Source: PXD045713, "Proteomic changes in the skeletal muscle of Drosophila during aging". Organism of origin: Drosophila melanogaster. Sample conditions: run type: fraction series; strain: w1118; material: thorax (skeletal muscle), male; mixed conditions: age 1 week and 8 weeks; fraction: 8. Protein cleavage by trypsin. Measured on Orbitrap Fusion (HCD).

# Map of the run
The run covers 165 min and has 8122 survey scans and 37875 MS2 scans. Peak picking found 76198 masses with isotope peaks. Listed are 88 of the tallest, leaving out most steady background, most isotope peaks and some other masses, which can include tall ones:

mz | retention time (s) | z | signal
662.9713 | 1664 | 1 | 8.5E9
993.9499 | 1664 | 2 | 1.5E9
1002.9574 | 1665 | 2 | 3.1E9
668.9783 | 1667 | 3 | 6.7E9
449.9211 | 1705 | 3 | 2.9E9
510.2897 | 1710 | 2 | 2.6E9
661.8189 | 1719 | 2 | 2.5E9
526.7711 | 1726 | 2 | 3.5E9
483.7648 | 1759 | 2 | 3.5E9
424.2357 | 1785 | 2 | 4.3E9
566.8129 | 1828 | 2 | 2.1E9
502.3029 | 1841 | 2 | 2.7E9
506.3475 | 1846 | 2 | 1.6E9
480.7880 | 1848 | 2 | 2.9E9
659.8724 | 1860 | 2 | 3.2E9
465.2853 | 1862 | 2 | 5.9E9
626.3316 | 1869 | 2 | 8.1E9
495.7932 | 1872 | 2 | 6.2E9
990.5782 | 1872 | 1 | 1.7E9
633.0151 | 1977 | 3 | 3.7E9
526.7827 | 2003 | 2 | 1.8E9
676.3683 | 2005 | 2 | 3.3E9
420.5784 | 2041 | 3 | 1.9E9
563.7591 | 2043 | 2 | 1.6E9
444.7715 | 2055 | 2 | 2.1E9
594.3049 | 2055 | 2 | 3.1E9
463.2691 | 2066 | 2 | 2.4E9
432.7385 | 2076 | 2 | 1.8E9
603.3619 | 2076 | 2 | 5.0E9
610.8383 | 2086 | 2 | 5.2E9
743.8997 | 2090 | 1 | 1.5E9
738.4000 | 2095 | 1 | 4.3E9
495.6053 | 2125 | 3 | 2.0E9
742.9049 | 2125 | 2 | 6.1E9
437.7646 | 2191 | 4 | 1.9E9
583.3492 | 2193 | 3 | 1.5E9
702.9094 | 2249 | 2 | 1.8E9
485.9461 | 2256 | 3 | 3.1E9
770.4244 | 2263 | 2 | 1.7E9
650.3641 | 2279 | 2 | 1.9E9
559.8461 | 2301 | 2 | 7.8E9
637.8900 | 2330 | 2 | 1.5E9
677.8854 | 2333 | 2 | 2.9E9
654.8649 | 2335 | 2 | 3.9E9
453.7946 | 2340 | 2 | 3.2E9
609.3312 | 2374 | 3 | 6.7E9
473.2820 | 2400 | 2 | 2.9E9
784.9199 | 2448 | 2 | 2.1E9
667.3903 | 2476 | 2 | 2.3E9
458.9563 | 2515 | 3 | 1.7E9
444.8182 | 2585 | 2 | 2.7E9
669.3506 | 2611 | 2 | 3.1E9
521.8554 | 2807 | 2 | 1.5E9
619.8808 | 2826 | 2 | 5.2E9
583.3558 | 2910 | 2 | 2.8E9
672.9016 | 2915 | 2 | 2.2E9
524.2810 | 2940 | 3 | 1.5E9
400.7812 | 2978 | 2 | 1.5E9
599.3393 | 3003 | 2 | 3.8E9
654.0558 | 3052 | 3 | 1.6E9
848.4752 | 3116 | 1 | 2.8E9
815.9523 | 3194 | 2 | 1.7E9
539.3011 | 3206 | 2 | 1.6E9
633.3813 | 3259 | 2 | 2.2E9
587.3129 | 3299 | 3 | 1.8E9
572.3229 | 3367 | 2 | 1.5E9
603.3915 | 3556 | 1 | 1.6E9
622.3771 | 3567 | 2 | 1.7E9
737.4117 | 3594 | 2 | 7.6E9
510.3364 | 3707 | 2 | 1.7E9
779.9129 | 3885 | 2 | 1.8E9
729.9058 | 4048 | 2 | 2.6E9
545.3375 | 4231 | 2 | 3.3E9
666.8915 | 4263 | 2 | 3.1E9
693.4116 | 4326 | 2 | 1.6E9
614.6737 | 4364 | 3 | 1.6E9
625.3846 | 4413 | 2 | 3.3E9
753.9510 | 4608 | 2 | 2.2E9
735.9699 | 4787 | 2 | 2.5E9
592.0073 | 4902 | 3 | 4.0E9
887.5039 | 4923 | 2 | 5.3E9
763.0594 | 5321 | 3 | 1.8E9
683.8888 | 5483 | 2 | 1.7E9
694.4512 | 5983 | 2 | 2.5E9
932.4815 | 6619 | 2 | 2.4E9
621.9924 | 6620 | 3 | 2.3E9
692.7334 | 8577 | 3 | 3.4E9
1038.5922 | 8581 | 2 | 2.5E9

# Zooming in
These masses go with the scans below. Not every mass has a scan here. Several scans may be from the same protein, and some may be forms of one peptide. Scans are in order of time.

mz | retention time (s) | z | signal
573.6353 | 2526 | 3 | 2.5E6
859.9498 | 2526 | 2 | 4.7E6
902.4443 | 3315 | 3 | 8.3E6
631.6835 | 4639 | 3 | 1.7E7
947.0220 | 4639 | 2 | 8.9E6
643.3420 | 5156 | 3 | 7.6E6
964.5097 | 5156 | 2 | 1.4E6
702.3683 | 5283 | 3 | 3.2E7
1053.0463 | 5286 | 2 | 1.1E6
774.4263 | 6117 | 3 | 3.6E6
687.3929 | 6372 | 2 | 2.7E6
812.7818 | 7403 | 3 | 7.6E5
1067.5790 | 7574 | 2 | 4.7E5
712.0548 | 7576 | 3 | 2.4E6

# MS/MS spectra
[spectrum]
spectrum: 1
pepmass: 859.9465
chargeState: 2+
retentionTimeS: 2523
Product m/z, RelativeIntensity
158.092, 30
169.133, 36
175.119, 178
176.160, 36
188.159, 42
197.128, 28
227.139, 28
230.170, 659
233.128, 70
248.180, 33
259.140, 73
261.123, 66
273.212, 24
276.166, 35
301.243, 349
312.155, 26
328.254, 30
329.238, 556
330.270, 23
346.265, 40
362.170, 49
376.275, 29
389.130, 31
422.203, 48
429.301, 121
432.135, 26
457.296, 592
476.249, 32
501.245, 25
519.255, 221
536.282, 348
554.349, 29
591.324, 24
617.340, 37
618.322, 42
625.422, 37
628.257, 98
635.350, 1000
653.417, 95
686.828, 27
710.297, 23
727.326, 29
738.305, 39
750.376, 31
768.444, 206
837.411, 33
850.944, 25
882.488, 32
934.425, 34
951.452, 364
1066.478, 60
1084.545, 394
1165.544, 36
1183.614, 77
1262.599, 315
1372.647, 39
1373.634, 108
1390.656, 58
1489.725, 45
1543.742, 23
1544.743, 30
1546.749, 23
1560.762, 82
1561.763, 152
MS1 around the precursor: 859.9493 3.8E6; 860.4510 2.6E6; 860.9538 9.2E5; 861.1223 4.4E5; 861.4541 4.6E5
Interpreted peaks: y5 635.350 | cleaved tag 230.170 | b2 457.296 | b1 329.238 | b8 1084.545 | y8 951.452 | a1 301.243 | y4 536.282 | y11 1262.599 | y4-17 519.255 | b5 768.444 | y1 175.119 | a2 429.301 | y12-17 1373.634 | int. PVDNSD 628.257 | b4 653.417 | b9 1183.614 | y2-17 259.140 | int. PY-28 233.128 | int. PY 261.123 | y9 1066.478 | y12 1390.656 | int. PYT 362.170 | y3-17 422.203 | y5-17 618.322 | y12-18 1372.647 | y5-18 617.340 | a4 625.422 | y10 1165.544 | int. PV-28 169.133 | y2 276.166 | y8-17 934.425 | y7 837.411 | b6 882.488 | y6 750.376 | y1-17 158.092 | b3 554.349 | int. PV 197.128 | y12-18(2+) 686.828 | int. DNSD 432.135 | int. PVD 312.155 | precursor-18(2+) 850.944
Sequences that fit: {"(+229.16)-VQPVDNSDVPYTR": "99%"}
From: Protein KTI12 homolog (EG:39E1.2, O46079)

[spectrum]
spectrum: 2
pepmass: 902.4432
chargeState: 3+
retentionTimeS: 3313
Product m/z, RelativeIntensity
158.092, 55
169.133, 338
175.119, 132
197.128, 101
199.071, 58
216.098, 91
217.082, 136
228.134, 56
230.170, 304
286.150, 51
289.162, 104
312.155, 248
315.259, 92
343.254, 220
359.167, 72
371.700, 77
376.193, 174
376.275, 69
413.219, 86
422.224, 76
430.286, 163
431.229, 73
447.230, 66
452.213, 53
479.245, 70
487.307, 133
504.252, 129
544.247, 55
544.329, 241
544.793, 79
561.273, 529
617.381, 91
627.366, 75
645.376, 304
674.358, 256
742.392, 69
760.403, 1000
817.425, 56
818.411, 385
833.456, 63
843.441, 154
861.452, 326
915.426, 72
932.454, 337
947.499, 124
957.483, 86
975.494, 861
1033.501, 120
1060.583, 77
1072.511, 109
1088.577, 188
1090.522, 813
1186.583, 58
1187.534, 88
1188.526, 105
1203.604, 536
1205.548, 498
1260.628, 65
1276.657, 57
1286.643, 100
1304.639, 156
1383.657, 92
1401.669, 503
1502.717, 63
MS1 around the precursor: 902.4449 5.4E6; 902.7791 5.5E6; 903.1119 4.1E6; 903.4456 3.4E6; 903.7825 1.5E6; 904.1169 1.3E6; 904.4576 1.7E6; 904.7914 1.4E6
Interpreted peaks: b6 760.403 | b8 975.494 | y13 1090.522 | b10 1203.604 | y7 561.273 | y16 1401.669 | y14 1205.548 | y10 818.411 | int. PV-28 169.133 | y11 932.454 | b7 861.452 | cleaved tag 230.170 | b5 645.376 | y8 674.358 | int. PVD 312.155 | b4 544.329 | b1 343.254 | b9 1088.577 | y4 376.193 | b2 430.286 | b7-18 843.441 | int. TD 217.082 | b3 487.307 | y1 175.119 | y6 504.252 | a8 947.499 | y12 1033.501 | y13-18 1072.511 | y14-17 1188.526 | y3 289.162 | int. PV 197.128 | b11-18 1286.643 | a1 315.259 | y16-18 1383.657 | a5 617.381 | int. TN 216.098 | y14-18 1187.534 | b8-18 957.483 | a9 1060.583 | b5-18 627.366 | y11-17 915.426 | y4-17 359.167 | b6-18 742.392 | y5 447.230 | a7 833.456 | y17 1502.717 | int. TD-18 199.071 | b10-17 1186.583 | int. NL 228.134 | y1-17 158.092 | y7-17 544.247
Sequences that fit: {"(+229.16)-LSGGTDTNLDTPVDGTNGSLGGASGGR": "99%"}
From: Sodium/hydrogen exchanger (B5RIF8)

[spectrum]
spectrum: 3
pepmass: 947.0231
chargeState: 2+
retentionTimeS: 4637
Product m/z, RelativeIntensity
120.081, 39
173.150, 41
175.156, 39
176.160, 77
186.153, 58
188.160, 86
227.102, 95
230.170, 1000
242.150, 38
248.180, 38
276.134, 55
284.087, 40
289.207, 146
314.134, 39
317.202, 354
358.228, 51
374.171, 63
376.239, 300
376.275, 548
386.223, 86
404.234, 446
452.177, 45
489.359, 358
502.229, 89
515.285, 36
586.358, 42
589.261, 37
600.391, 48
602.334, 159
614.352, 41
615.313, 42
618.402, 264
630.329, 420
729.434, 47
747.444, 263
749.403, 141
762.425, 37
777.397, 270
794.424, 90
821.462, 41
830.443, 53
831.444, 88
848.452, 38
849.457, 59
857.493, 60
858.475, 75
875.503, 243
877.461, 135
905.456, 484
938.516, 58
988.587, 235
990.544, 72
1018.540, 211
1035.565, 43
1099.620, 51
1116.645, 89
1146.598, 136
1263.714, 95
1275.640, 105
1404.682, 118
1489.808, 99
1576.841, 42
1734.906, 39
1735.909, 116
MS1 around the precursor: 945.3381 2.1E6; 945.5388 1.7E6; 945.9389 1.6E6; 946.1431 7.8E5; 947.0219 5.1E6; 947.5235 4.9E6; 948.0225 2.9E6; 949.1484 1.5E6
Interpreted peaks: cleaved tag 230.170 | y1 376.275 | b6 905.456 | b2 404.234 | b4 630.329 | y2 489.359 | b1 317.202 | a2 376.239 | b5 777.397 | y3 618.402 | y4 747.444 | y5 875.503 | y6 988.587 | b7 1018.540 | a4 602.334 | a1 289.207 | a5 749.403 | b8 1146.598 | a6 877.461 | b10 1404.682 | b9 1275.640 | y10 1489.808 | int. PE 227.102 | y8 1263.714 | y7 1116.645 | int. PEFQ 502.229 | b2-18 386.223 | y5-17 858.475 | a7 990.544 | int. PEF 374.171 | y5-18 857.493 | precursor-17(2+) 938.516 | int. FQ 276.134 | y7-17 1099.620 | y3-18 600.391 | y4-18 729.434 | y11 1576.841 | int. PEFQL 615.313 | immonium F 120.081 | int. SPE 314.134 | int. QL 242.150
Sequences that fit: {"(+229.16)-SSPEFQLQEELK(+229.16)": "99%"}
From: Signal recognition particle subunit SRP68 (Srp68, Q9VSS2)

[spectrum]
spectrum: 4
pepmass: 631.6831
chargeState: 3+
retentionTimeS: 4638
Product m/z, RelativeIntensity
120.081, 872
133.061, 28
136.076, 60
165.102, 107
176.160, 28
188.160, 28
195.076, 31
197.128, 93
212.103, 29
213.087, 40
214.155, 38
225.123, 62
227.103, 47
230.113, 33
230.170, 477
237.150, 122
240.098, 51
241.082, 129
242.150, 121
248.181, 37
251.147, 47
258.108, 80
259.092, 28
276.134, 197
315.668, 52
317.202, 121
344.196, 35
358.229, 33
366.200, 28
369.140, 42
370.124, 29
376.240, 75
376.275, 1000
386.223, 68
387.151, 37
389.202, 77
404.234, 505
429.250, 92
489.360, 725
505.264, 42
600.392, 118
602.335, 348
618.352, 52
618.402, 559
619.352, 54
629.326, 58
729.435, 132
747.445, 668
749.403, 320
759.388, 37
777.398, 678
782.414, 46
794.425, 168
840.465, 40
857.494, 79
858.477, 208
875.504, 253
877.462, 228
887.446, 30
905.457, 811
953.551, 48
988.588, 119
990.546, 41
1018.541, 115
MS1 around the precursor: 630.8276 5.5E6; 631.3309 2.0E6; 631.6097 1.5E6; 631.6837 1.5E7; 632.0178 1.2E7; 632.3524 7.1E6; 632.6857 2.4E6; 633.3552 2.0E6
The same neutral mass as scan 3, at another charge and at about the same time. Recurring here: that scan's b6, b7, y1, y2, y3, y4, y5 and y6.
Interpreted peaks: y1 376.275 | immonium F 120.081 | b6 905.457 | y2 489.360 | b5 777.398 | y4 747.445 | y3 618.402 | b2 404.234 | cleaved tag 230.170 | a5 749.403 | y5 875.504 | a6 877.462 | y5-17 858.477 | int. FQ 276.134 | y4-18 729.435 | int. EE-18 241.082 | int. QL 242.150 | b1 317.202 | y6 988.588 | y3-18 600.392 | b7 1018.541 | y5-18(2+) 429.250 | int. QE 258.108 | y5-18 857.494 | a2 376.240 | b2-18 386.223 | int. QE-18 240.098 | int. PE 227.103 | int. QEE-18 369.140 | a7 990.546 | int. QL-28 214.155 | int. QEE 387.151 | b5-18 759.388 | int. QE-28 230.113 | b6-18 887.446 | int. EE 259.092
Sequences that fit: {"(+229.16)-SSPEFQLQEELK(+229.16)": "99%"}
From: Signal recognition particle subunit SRP68 (Srp68, Q9VSS2)

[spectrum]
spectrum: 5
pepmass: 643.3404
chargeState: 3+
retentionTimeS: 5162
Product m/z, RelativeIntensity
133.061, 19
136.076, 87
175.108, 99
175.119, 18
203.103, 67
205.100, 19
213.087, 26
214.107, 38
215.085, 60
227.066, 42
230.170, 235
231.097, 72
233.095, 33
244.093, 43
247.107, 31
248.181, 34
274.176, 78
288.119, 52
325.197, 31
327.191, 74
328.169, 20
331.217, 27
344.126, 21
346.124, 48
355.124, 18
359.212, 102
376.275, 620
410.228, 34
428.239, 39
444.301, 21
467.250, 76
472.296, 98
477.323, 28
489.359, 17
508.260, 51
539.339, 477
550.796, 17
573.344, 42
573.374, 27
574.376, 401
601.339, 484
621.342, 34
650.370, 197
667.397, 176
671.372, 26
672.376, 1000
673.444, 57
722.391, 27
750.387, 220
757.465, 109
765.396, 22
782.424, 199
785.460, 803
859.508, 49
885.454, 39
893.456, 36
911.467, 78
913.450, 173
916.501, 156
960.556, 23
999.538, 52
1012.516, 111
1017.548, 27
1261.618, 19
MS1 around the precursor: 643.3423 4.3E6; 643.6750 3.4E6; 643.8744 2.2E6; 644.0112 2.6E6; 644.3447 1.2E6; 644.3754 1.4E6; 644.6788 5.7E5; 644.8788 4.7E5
Interpreted peaks: b4 672.376 | b5 785.460 | y1 376.275 | b3 601.339 | y2 539.339 | cleaved tag 230.170 | y4 782.424 | y3-17 650.370 | y3 667.397 | b6 916.501 | y6 1012.516 | a5 757.465 | b1 359.212 | b2 472.296 | immonium Y 136.076 | y5 911.467 | int. TE 231.097 | int. TE-28 203.103 | int. MT-18 215.085 | b7-18 999.538 | int. TED 346.124 | int. DQ 244.093 | a3 573.344 | y5-18 893.456 | int. MT 233.095 | b7 1017.548 | a1 331.217 | int. TE-18 213.087 | y4-17 765.396 | a2 444.301 | b9 1261.618 | int. MT-28 205.100
Sequences that fit: {"(+229.16)-ELEALMTEDQYK(+229.16)": "99%"}
From: Glycine cleavage system H protein, mitochondrial (ppl, Q9U616)

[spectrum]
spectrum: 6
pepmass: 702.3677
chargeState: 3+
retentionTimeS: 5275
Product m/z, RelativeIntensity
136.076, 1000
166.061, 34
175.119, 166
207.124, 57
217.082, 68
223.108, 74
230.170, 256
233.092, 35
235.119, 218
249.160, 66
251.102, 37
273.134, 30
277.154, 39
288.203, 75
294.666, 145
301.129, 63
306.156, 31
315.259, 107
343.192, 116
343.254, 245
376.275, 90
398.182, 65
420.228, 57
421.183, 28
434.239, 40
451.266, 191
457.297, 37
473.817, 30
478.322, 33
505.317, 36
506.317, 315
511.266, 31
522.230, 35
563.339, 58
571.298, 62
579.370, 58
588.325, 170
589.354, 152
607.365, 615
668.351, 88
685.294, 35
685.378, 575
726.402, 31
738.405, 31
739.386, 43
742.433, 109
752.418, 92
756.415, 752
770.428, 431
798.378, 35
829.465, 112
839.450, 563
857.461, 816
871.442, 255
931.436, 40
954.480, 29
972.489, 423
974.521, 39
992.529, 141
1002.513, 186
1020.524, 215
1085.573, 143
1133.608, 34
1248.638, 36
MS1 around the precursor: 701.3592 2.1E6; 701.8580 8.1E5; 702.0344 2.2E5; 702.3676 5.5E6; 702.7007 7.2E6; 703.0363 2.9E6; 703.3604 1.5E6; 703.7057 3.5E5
Interpreted peaks: immonium Y 136.076 | b5 857.461 | y6 756.415 | b3 607.365 | y5 685.378 | b5-18 839.450 | b4 770.428 | y8 972.489 | b2 506.317 | cleaved tag 230.170 | y7 871.442 | b1 343.254 | int. PH 235.119 | b6 1020.524 | y3 451.266 | b6-18 1002.513 | y4 588.325 | y1 175.119 | b3-18 589.354 | y4(2+) 294.666 | y9 1085.573 | a6 992.529 | y5(2+) 343.192 | a5 829.465 | a4 742.433 | a1 315.259 | b4-18 752.418 | y2 288.203 | int. YS-28 223.108 | int. TD 217.082 | int. YL-28 249.160 | int. PHY 398.182 | int. HY 301.129 | y4-17 571.298 | a3 579.370 | int. PH-28 207.124 | y6-17 739.386 | y3-17 434.239 | int. YL 277.154 | int. YS 251.102 | y10 1248.638 | int. YS-18 233.092 | b7 1133.608 | a2 478.322 | int. PHYL 511.266 | int. APH 306.156 | int. HY-28 273.134 | y8-18 954.480 | int. DAPH 421.183
Sequences that fit: {"(+229.16)-IYTYSYLTDAPHYLR": "99%"}
From: Uncoordinated 115a, isoform B (Unc-115a, E1JIH3)

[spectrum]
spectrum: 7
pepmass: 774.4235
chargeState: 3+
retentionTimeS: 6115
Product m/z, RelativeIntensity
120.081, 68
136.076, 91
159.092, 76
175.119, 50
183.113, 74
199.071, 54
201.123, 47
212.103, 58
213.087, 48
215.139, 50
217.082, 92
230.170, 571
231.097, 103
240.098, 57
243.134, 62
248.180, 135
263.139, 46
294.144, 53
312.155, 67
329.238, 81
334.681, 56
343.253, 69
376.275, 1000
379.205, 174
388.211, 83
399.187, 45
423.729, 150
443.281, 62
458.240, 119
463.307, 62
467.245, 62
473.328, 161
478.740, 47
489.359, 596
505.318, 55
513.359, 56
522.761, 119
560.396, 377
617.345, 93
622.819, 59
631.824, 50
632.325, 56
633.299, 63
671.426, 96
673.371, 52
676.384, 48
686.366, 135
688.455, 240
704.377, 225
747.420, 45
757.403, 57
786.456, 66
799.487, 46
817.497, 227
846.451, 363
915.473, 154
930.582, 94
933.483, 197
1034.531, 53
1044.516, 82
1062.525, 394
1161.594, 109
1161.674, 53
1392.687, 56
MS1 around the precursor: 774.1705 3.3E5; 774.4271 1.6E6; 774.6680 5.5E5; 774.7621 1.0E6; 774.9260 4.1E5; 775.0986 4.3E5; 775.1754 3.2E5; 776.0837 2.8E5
Interpreted peaks: y1 376.275 | y2 489.359 | cleaved tag 230.170 | b9 1062.525 | y3 560.396 | b7 846.451 | y4 688.455 | y5 817.497 | b5 704.377 | b8 933.483 | b8-18 915.473 | b5-18 686.366 | b10 1161.594 | int. TE 231.097 | y4-17 671.426 | y6 930.582 | b4 617.345 | int. SE 217.082 | b9-18 1044.516 | b1 329.238 | int. VT-18 183.113 | int. EL 243.134 | b2 443.281 | b6-18 757.403 | int. SE-18 199.071 | a9 1034.531 | int. EL-28 215.139 | a5 676.384 | int. TE-18 213.087 | int. VT 201.123 | y5-18 799.487
Sequences that fit: {"(+229.16)-VNSSSAASEVTELEQAIK(+229.16)": "99%"}
From: LD32453p (Q4QQB8)

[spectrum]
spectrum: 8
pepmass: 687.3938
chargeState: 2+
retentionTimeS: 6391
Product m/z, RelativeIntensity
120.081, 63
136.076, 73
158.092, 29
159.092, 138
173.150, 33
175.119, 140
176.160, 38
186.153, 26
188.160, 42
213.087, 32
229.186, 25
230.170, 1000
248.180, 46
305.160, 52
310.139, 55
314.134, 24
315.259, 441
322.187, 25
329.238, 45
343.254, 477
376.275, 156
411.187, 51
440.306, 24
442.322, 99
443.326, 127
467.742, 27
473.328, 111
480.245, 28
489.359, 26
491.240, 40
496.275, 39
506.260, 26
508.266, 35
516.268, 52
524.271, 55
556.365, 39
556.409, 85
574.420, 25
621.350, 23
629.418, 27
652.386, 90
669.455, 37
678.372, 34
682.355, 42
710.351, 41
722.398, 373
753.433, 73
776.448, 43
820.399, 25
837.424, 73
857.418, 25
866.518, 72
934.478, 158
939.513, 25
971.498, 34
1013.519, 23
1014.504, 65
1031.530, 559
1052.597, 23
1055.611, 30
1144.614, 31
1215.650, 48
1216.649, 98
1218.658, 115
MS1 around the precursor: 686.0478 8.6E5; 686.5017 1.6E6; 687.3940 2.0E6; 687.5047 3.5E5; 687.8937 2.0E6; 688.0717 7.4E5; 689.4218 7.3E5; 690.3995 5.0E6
Interpreted peaks: cleaved tag 230.170 | y8 1031.530 | b1 343.254 | a1 315.259 | y5 722.398 | y7 934.478 | y1 175.119 | immonium W 159.092 | b4 652.386 | b5 753.433 | y6 837.424 | b6 866.518 | y8-17 1014.504 | immonium F 120.081 | int. PPDTL 524.271 | int. PPD 310.139 | y8(2+) 516.268 | y2-17 305.160 | int. PPDT 411.187 | int. PPDTLW 710.351 | y3-17 491.240 | y3 508.266 | int. PD 213.087 | y1-17 158.092 | y7(2+) 467.742 | y2 322.187 | y6-17 820.399 | b2 440.306 | int. PDT 314.134 | y4 621.350 | b7 1052.597 | y8-18 1013.519
Sequences that fit: {"(+229.16)-LPPDTLWFR": "99%"}
From: Sodium/hydrogen exchanger (B5RIF8)

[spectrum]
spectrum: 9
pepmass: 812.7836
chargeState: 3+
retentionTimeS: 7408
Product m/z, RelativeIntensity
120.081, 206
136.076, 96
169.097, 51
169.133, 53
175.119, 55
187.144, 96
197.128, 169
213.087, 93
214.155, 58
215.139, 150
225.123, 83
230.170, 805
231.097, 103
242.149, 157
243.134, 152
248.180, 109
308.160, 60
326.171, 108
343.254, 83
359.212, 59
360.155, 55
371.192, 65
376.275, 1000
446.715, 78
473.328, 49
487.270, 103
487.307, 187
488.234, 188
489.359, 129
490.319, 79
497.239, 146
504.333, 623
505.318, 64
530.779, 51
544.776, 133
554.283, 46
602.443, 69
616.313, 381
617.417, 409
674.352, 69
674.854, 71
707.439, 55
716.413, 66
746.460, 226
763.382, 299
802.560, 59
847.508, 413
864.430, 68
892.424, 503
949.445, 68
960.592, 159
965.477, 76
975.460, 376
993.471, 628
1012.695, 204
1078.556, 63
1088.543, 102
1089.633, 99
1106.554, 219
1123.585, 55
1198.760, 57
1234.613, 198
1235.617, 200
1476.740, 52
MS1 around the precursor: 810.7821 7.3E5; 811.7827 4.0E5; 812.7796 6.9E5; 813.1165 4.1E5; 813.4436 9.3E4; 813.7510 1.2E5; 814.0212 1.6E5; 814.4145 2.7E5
Interpreted peaks: y1 376.275 | cleaved tag 230.170 | b6 993.471 | y2 504.333 | b5 892.424 | y5 847.508 | y3 617.417 | b3 616.313 | b6-18 975.460 | b4 763.382 | y4 746.460 | b7 1106.554 | immonium F 120.081 | b8 iso1 1235.617 | b8 1234.613 | y2-17 487.307 | int. TL-18 197.128 | y6 960.592 | int. LQ 242.149 | int. LE 243.134 | int. TL 215.139 | b2 487.270 | int. ET 231.097 | b7-18 1088.543 | y7 1089.633 | int. TL-28 187.144 | int. ET-18 213.087 | int. LE-18 225.123 | a6 965.477 | a5 864.430 | int. QLE 371.192 | a7 1078.556 | b1 359.212 | int. LQ-28 214.155 | b10 1476.740
Sequences that fit: {"(+229.16)-EQEFETLQLEITELQK(+229.16)": "99%"}
From: LD32453p (Q4QQB8)

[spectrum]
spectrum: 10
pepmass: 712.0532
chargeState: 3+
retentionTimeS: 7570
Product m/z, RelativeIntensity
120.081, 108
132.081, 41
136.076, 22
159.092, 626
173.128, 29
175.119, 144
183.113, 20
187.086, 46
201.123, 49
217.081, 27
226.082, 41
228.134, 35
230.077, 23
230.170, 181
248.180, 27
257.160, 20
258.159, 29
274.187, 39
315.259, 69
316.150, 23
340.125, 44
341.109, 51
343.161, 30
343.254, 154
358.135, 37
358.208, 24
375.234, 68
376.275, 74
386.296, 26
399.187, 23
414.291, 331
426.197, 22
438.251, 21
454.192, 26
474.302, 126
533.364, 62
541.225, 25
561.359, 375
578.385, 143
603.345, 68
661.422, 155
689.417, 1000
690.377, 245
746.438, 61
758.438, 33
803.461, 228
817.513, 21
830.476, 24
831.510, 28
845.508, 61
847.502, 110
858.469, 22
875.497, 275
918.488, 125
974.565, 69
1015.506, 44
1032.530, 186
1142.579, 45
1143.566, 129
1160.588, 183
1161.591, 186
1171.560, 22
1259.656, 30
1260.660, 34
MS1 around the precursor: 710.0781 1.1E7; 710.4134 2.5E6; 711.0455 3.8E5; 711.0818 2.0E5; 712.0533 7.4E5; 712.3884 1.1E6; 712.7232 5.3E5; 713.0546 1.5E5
Interpreted peaks: b4 689.417 | immonium W 159.092 | b3 561.359 | b2 414.291 | b5 875.497 | y6 690.377 | y7 803.461 | y10 iso1 1161.591 | y9 1032.530 | y10 1160.588 | cleaved tag 230.170 | a4 661.422 | b1 343.254 | y1 175.119 | y10-17 1143.566 | y4 474.302 | y8 918.488 | a5 847.502 | immonium F 120.081 | a1 315.259 | b6 974.565 | y5 603.345 | y3 375.234 | a3 533.364 | int. LS 201.123 | y10-18 1142.579 | y9-17 1015.506 | y2 274.187 | int. QND 358.135 | int. VQ 228.134 | y11 iso1 1260.660 | int. NDL 343.161 | y11 1259.656 | int. LS-28 173.128 | int. SE 217.081 | a2 386.296 | y3-17 358.208 | int. DLS 316.150 | int. ND 230.077 | b5-17 858.469 | y2-17 257.160 | int. LS-18 183.113
Sequences that fit: {"(+229.16)-IAFQWVQNDLSEVTVR": "99%"}
From: Protein brunelleschi (brun, Q9VIL0)

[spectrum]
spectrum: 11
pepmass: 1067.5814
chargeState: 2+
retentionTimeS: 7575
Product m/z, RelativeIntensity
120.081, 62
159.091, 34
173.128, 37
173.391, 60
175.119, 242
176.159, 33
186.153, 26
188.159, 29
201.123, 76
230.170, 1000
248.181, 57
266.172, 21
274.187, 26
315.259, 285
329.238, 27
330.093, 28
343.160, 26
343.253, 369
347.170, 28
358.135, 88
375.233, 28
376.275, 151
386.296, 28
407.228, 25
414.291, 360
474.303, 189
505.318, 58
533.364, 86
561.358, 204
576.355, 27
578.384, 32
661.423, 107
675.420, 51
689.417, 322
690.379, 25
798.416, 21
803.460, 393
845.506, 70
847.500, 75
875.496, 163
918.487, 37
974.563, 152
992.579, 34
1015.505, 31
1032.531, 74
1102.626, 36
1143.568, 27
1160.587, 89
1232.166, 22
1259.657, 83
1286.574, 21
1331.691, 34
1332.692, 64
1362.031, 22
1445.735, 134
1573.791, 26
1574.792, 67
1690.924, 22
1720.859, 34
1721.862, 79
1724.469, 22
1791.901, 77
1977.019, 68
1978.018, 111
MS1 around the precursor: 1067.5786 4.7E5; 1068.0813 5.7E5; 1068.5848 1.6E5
The same neutral mass as scan 10, in a different charge state and at about the same time. Recurring here: that scan's y3, y4, y6, y7, y8, y9, y10 and y11.
Interpreted peaks: cleaved tag 230.170 | y7 803.460 | b1 343.253 | b2 414.291 | b4 689.417 | a1 315.259 | y1 175.119 | b3 561.358 | y4 474.303 | b5 875.496 | b6 974.563 | y12 1445.735 | a4 661.423 | y10 1160.587 | int. QND 358.135 | a3 533.364 | y11 1259.657 | y15 1791.901 | int. LS 201.123 | a5 847.500 | y9 1032.531 | immonium F 120.081 | int. LS-28 173.128 | y8 918.487 | b7 1102.626 | immonium W 159.091 | y14 1720.859 | b9 1331.691 | y9-17 1015.505 | a2 386.296 | int. AFQ 347.170 | y3 375.233 | y10-17 1143.568 | y13 1573.791 | int. NDL 343.160 | y2 274.187 | y6 690.379
Sequences that fit: {"(+229.16)-IAFQWVQNDLSEVTVR": "99%"}
From: Protein brunelleschi (brun, Q9VIL0)

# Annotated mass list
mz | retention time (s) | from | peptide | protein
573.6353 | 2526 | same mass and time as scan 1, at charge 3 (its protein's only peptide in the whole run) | (+229.16)-VQPVDNSDVPYTR | EG:39E1.2 (rests on one peptide)
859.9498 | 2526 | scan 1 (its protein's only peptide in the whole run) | (+229.16)-VQPVDNSDVPYTR | EG:39E1.2 (rests on one peptide)
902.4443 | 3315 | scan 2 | (+229.16)-LSGGTDTNLDTPVDGTNGSLGGASGGR | Sodium/hydrogen exchanger (B5RIF8)
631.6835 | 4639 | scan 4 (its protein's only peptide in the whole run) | (+229.16)-SSPEFQLQEELK(+229.16) | Srp68 (rests on one peptide)
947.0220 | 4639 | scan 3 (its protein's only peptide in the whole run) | (+229.16)-SSPEFQLQEELK(+229.16) | Srp68 (rests on one peptide)
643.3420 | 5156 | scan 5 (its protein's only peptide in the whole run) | (+229.16)-ELEALMTEDQYK(+229.16) | ppl (rests on one peptide)
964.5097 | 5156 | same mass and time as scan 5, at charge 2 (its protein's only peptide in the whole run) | (+229.16)-ELEALMTEDQYK(+229.16) | ppl (rests on one peptide)
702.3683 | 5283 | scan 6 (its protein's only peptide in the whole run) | (+229.16)-IYTYSYLTDAPHYLR | Unc-115a (rests on one peptide)
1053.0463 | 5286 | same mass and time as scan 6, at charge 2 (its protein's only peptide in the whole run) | (+229.16)-IYTYSYLTDAPHYLR | Unc-115a (rests on one peptide)
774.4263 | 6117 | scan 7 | (+229.16)-VNSSSAASEVTELEQAIK(+229.16) | LD32453p (Q4QQB8)
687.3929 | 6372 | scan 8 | (+229.16)-LPPDTLWFR | Sodium/hydrogen exchanger (B5RIF8)
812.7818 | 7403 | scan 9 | (+229.16)-EQEFETLQLEITELQK(+229.16) | LD32453p (Q4QQB8)
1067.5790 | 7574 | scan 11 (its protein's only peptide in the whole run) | (+229.16)-IAFQWVQNDLSEVTVR | brun (rests on one peptide)
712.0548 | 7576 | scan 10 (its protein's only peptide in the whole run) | (+229.16)-IAFQWVQNDLSEVTVR | brun (rests on one peptide)

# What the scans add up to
- Scans 2 and 8: 2 peptides of Sodium/hydrogen exchanger (B5RIF8). These scans cover residues 148-156 and 604-630 of its 751 residues.
- Scans 7 and 9: 2 peptides of LD32453p (Q4QQB8). These scans cover residues 825-840 and 868-885 of its 1190 residues.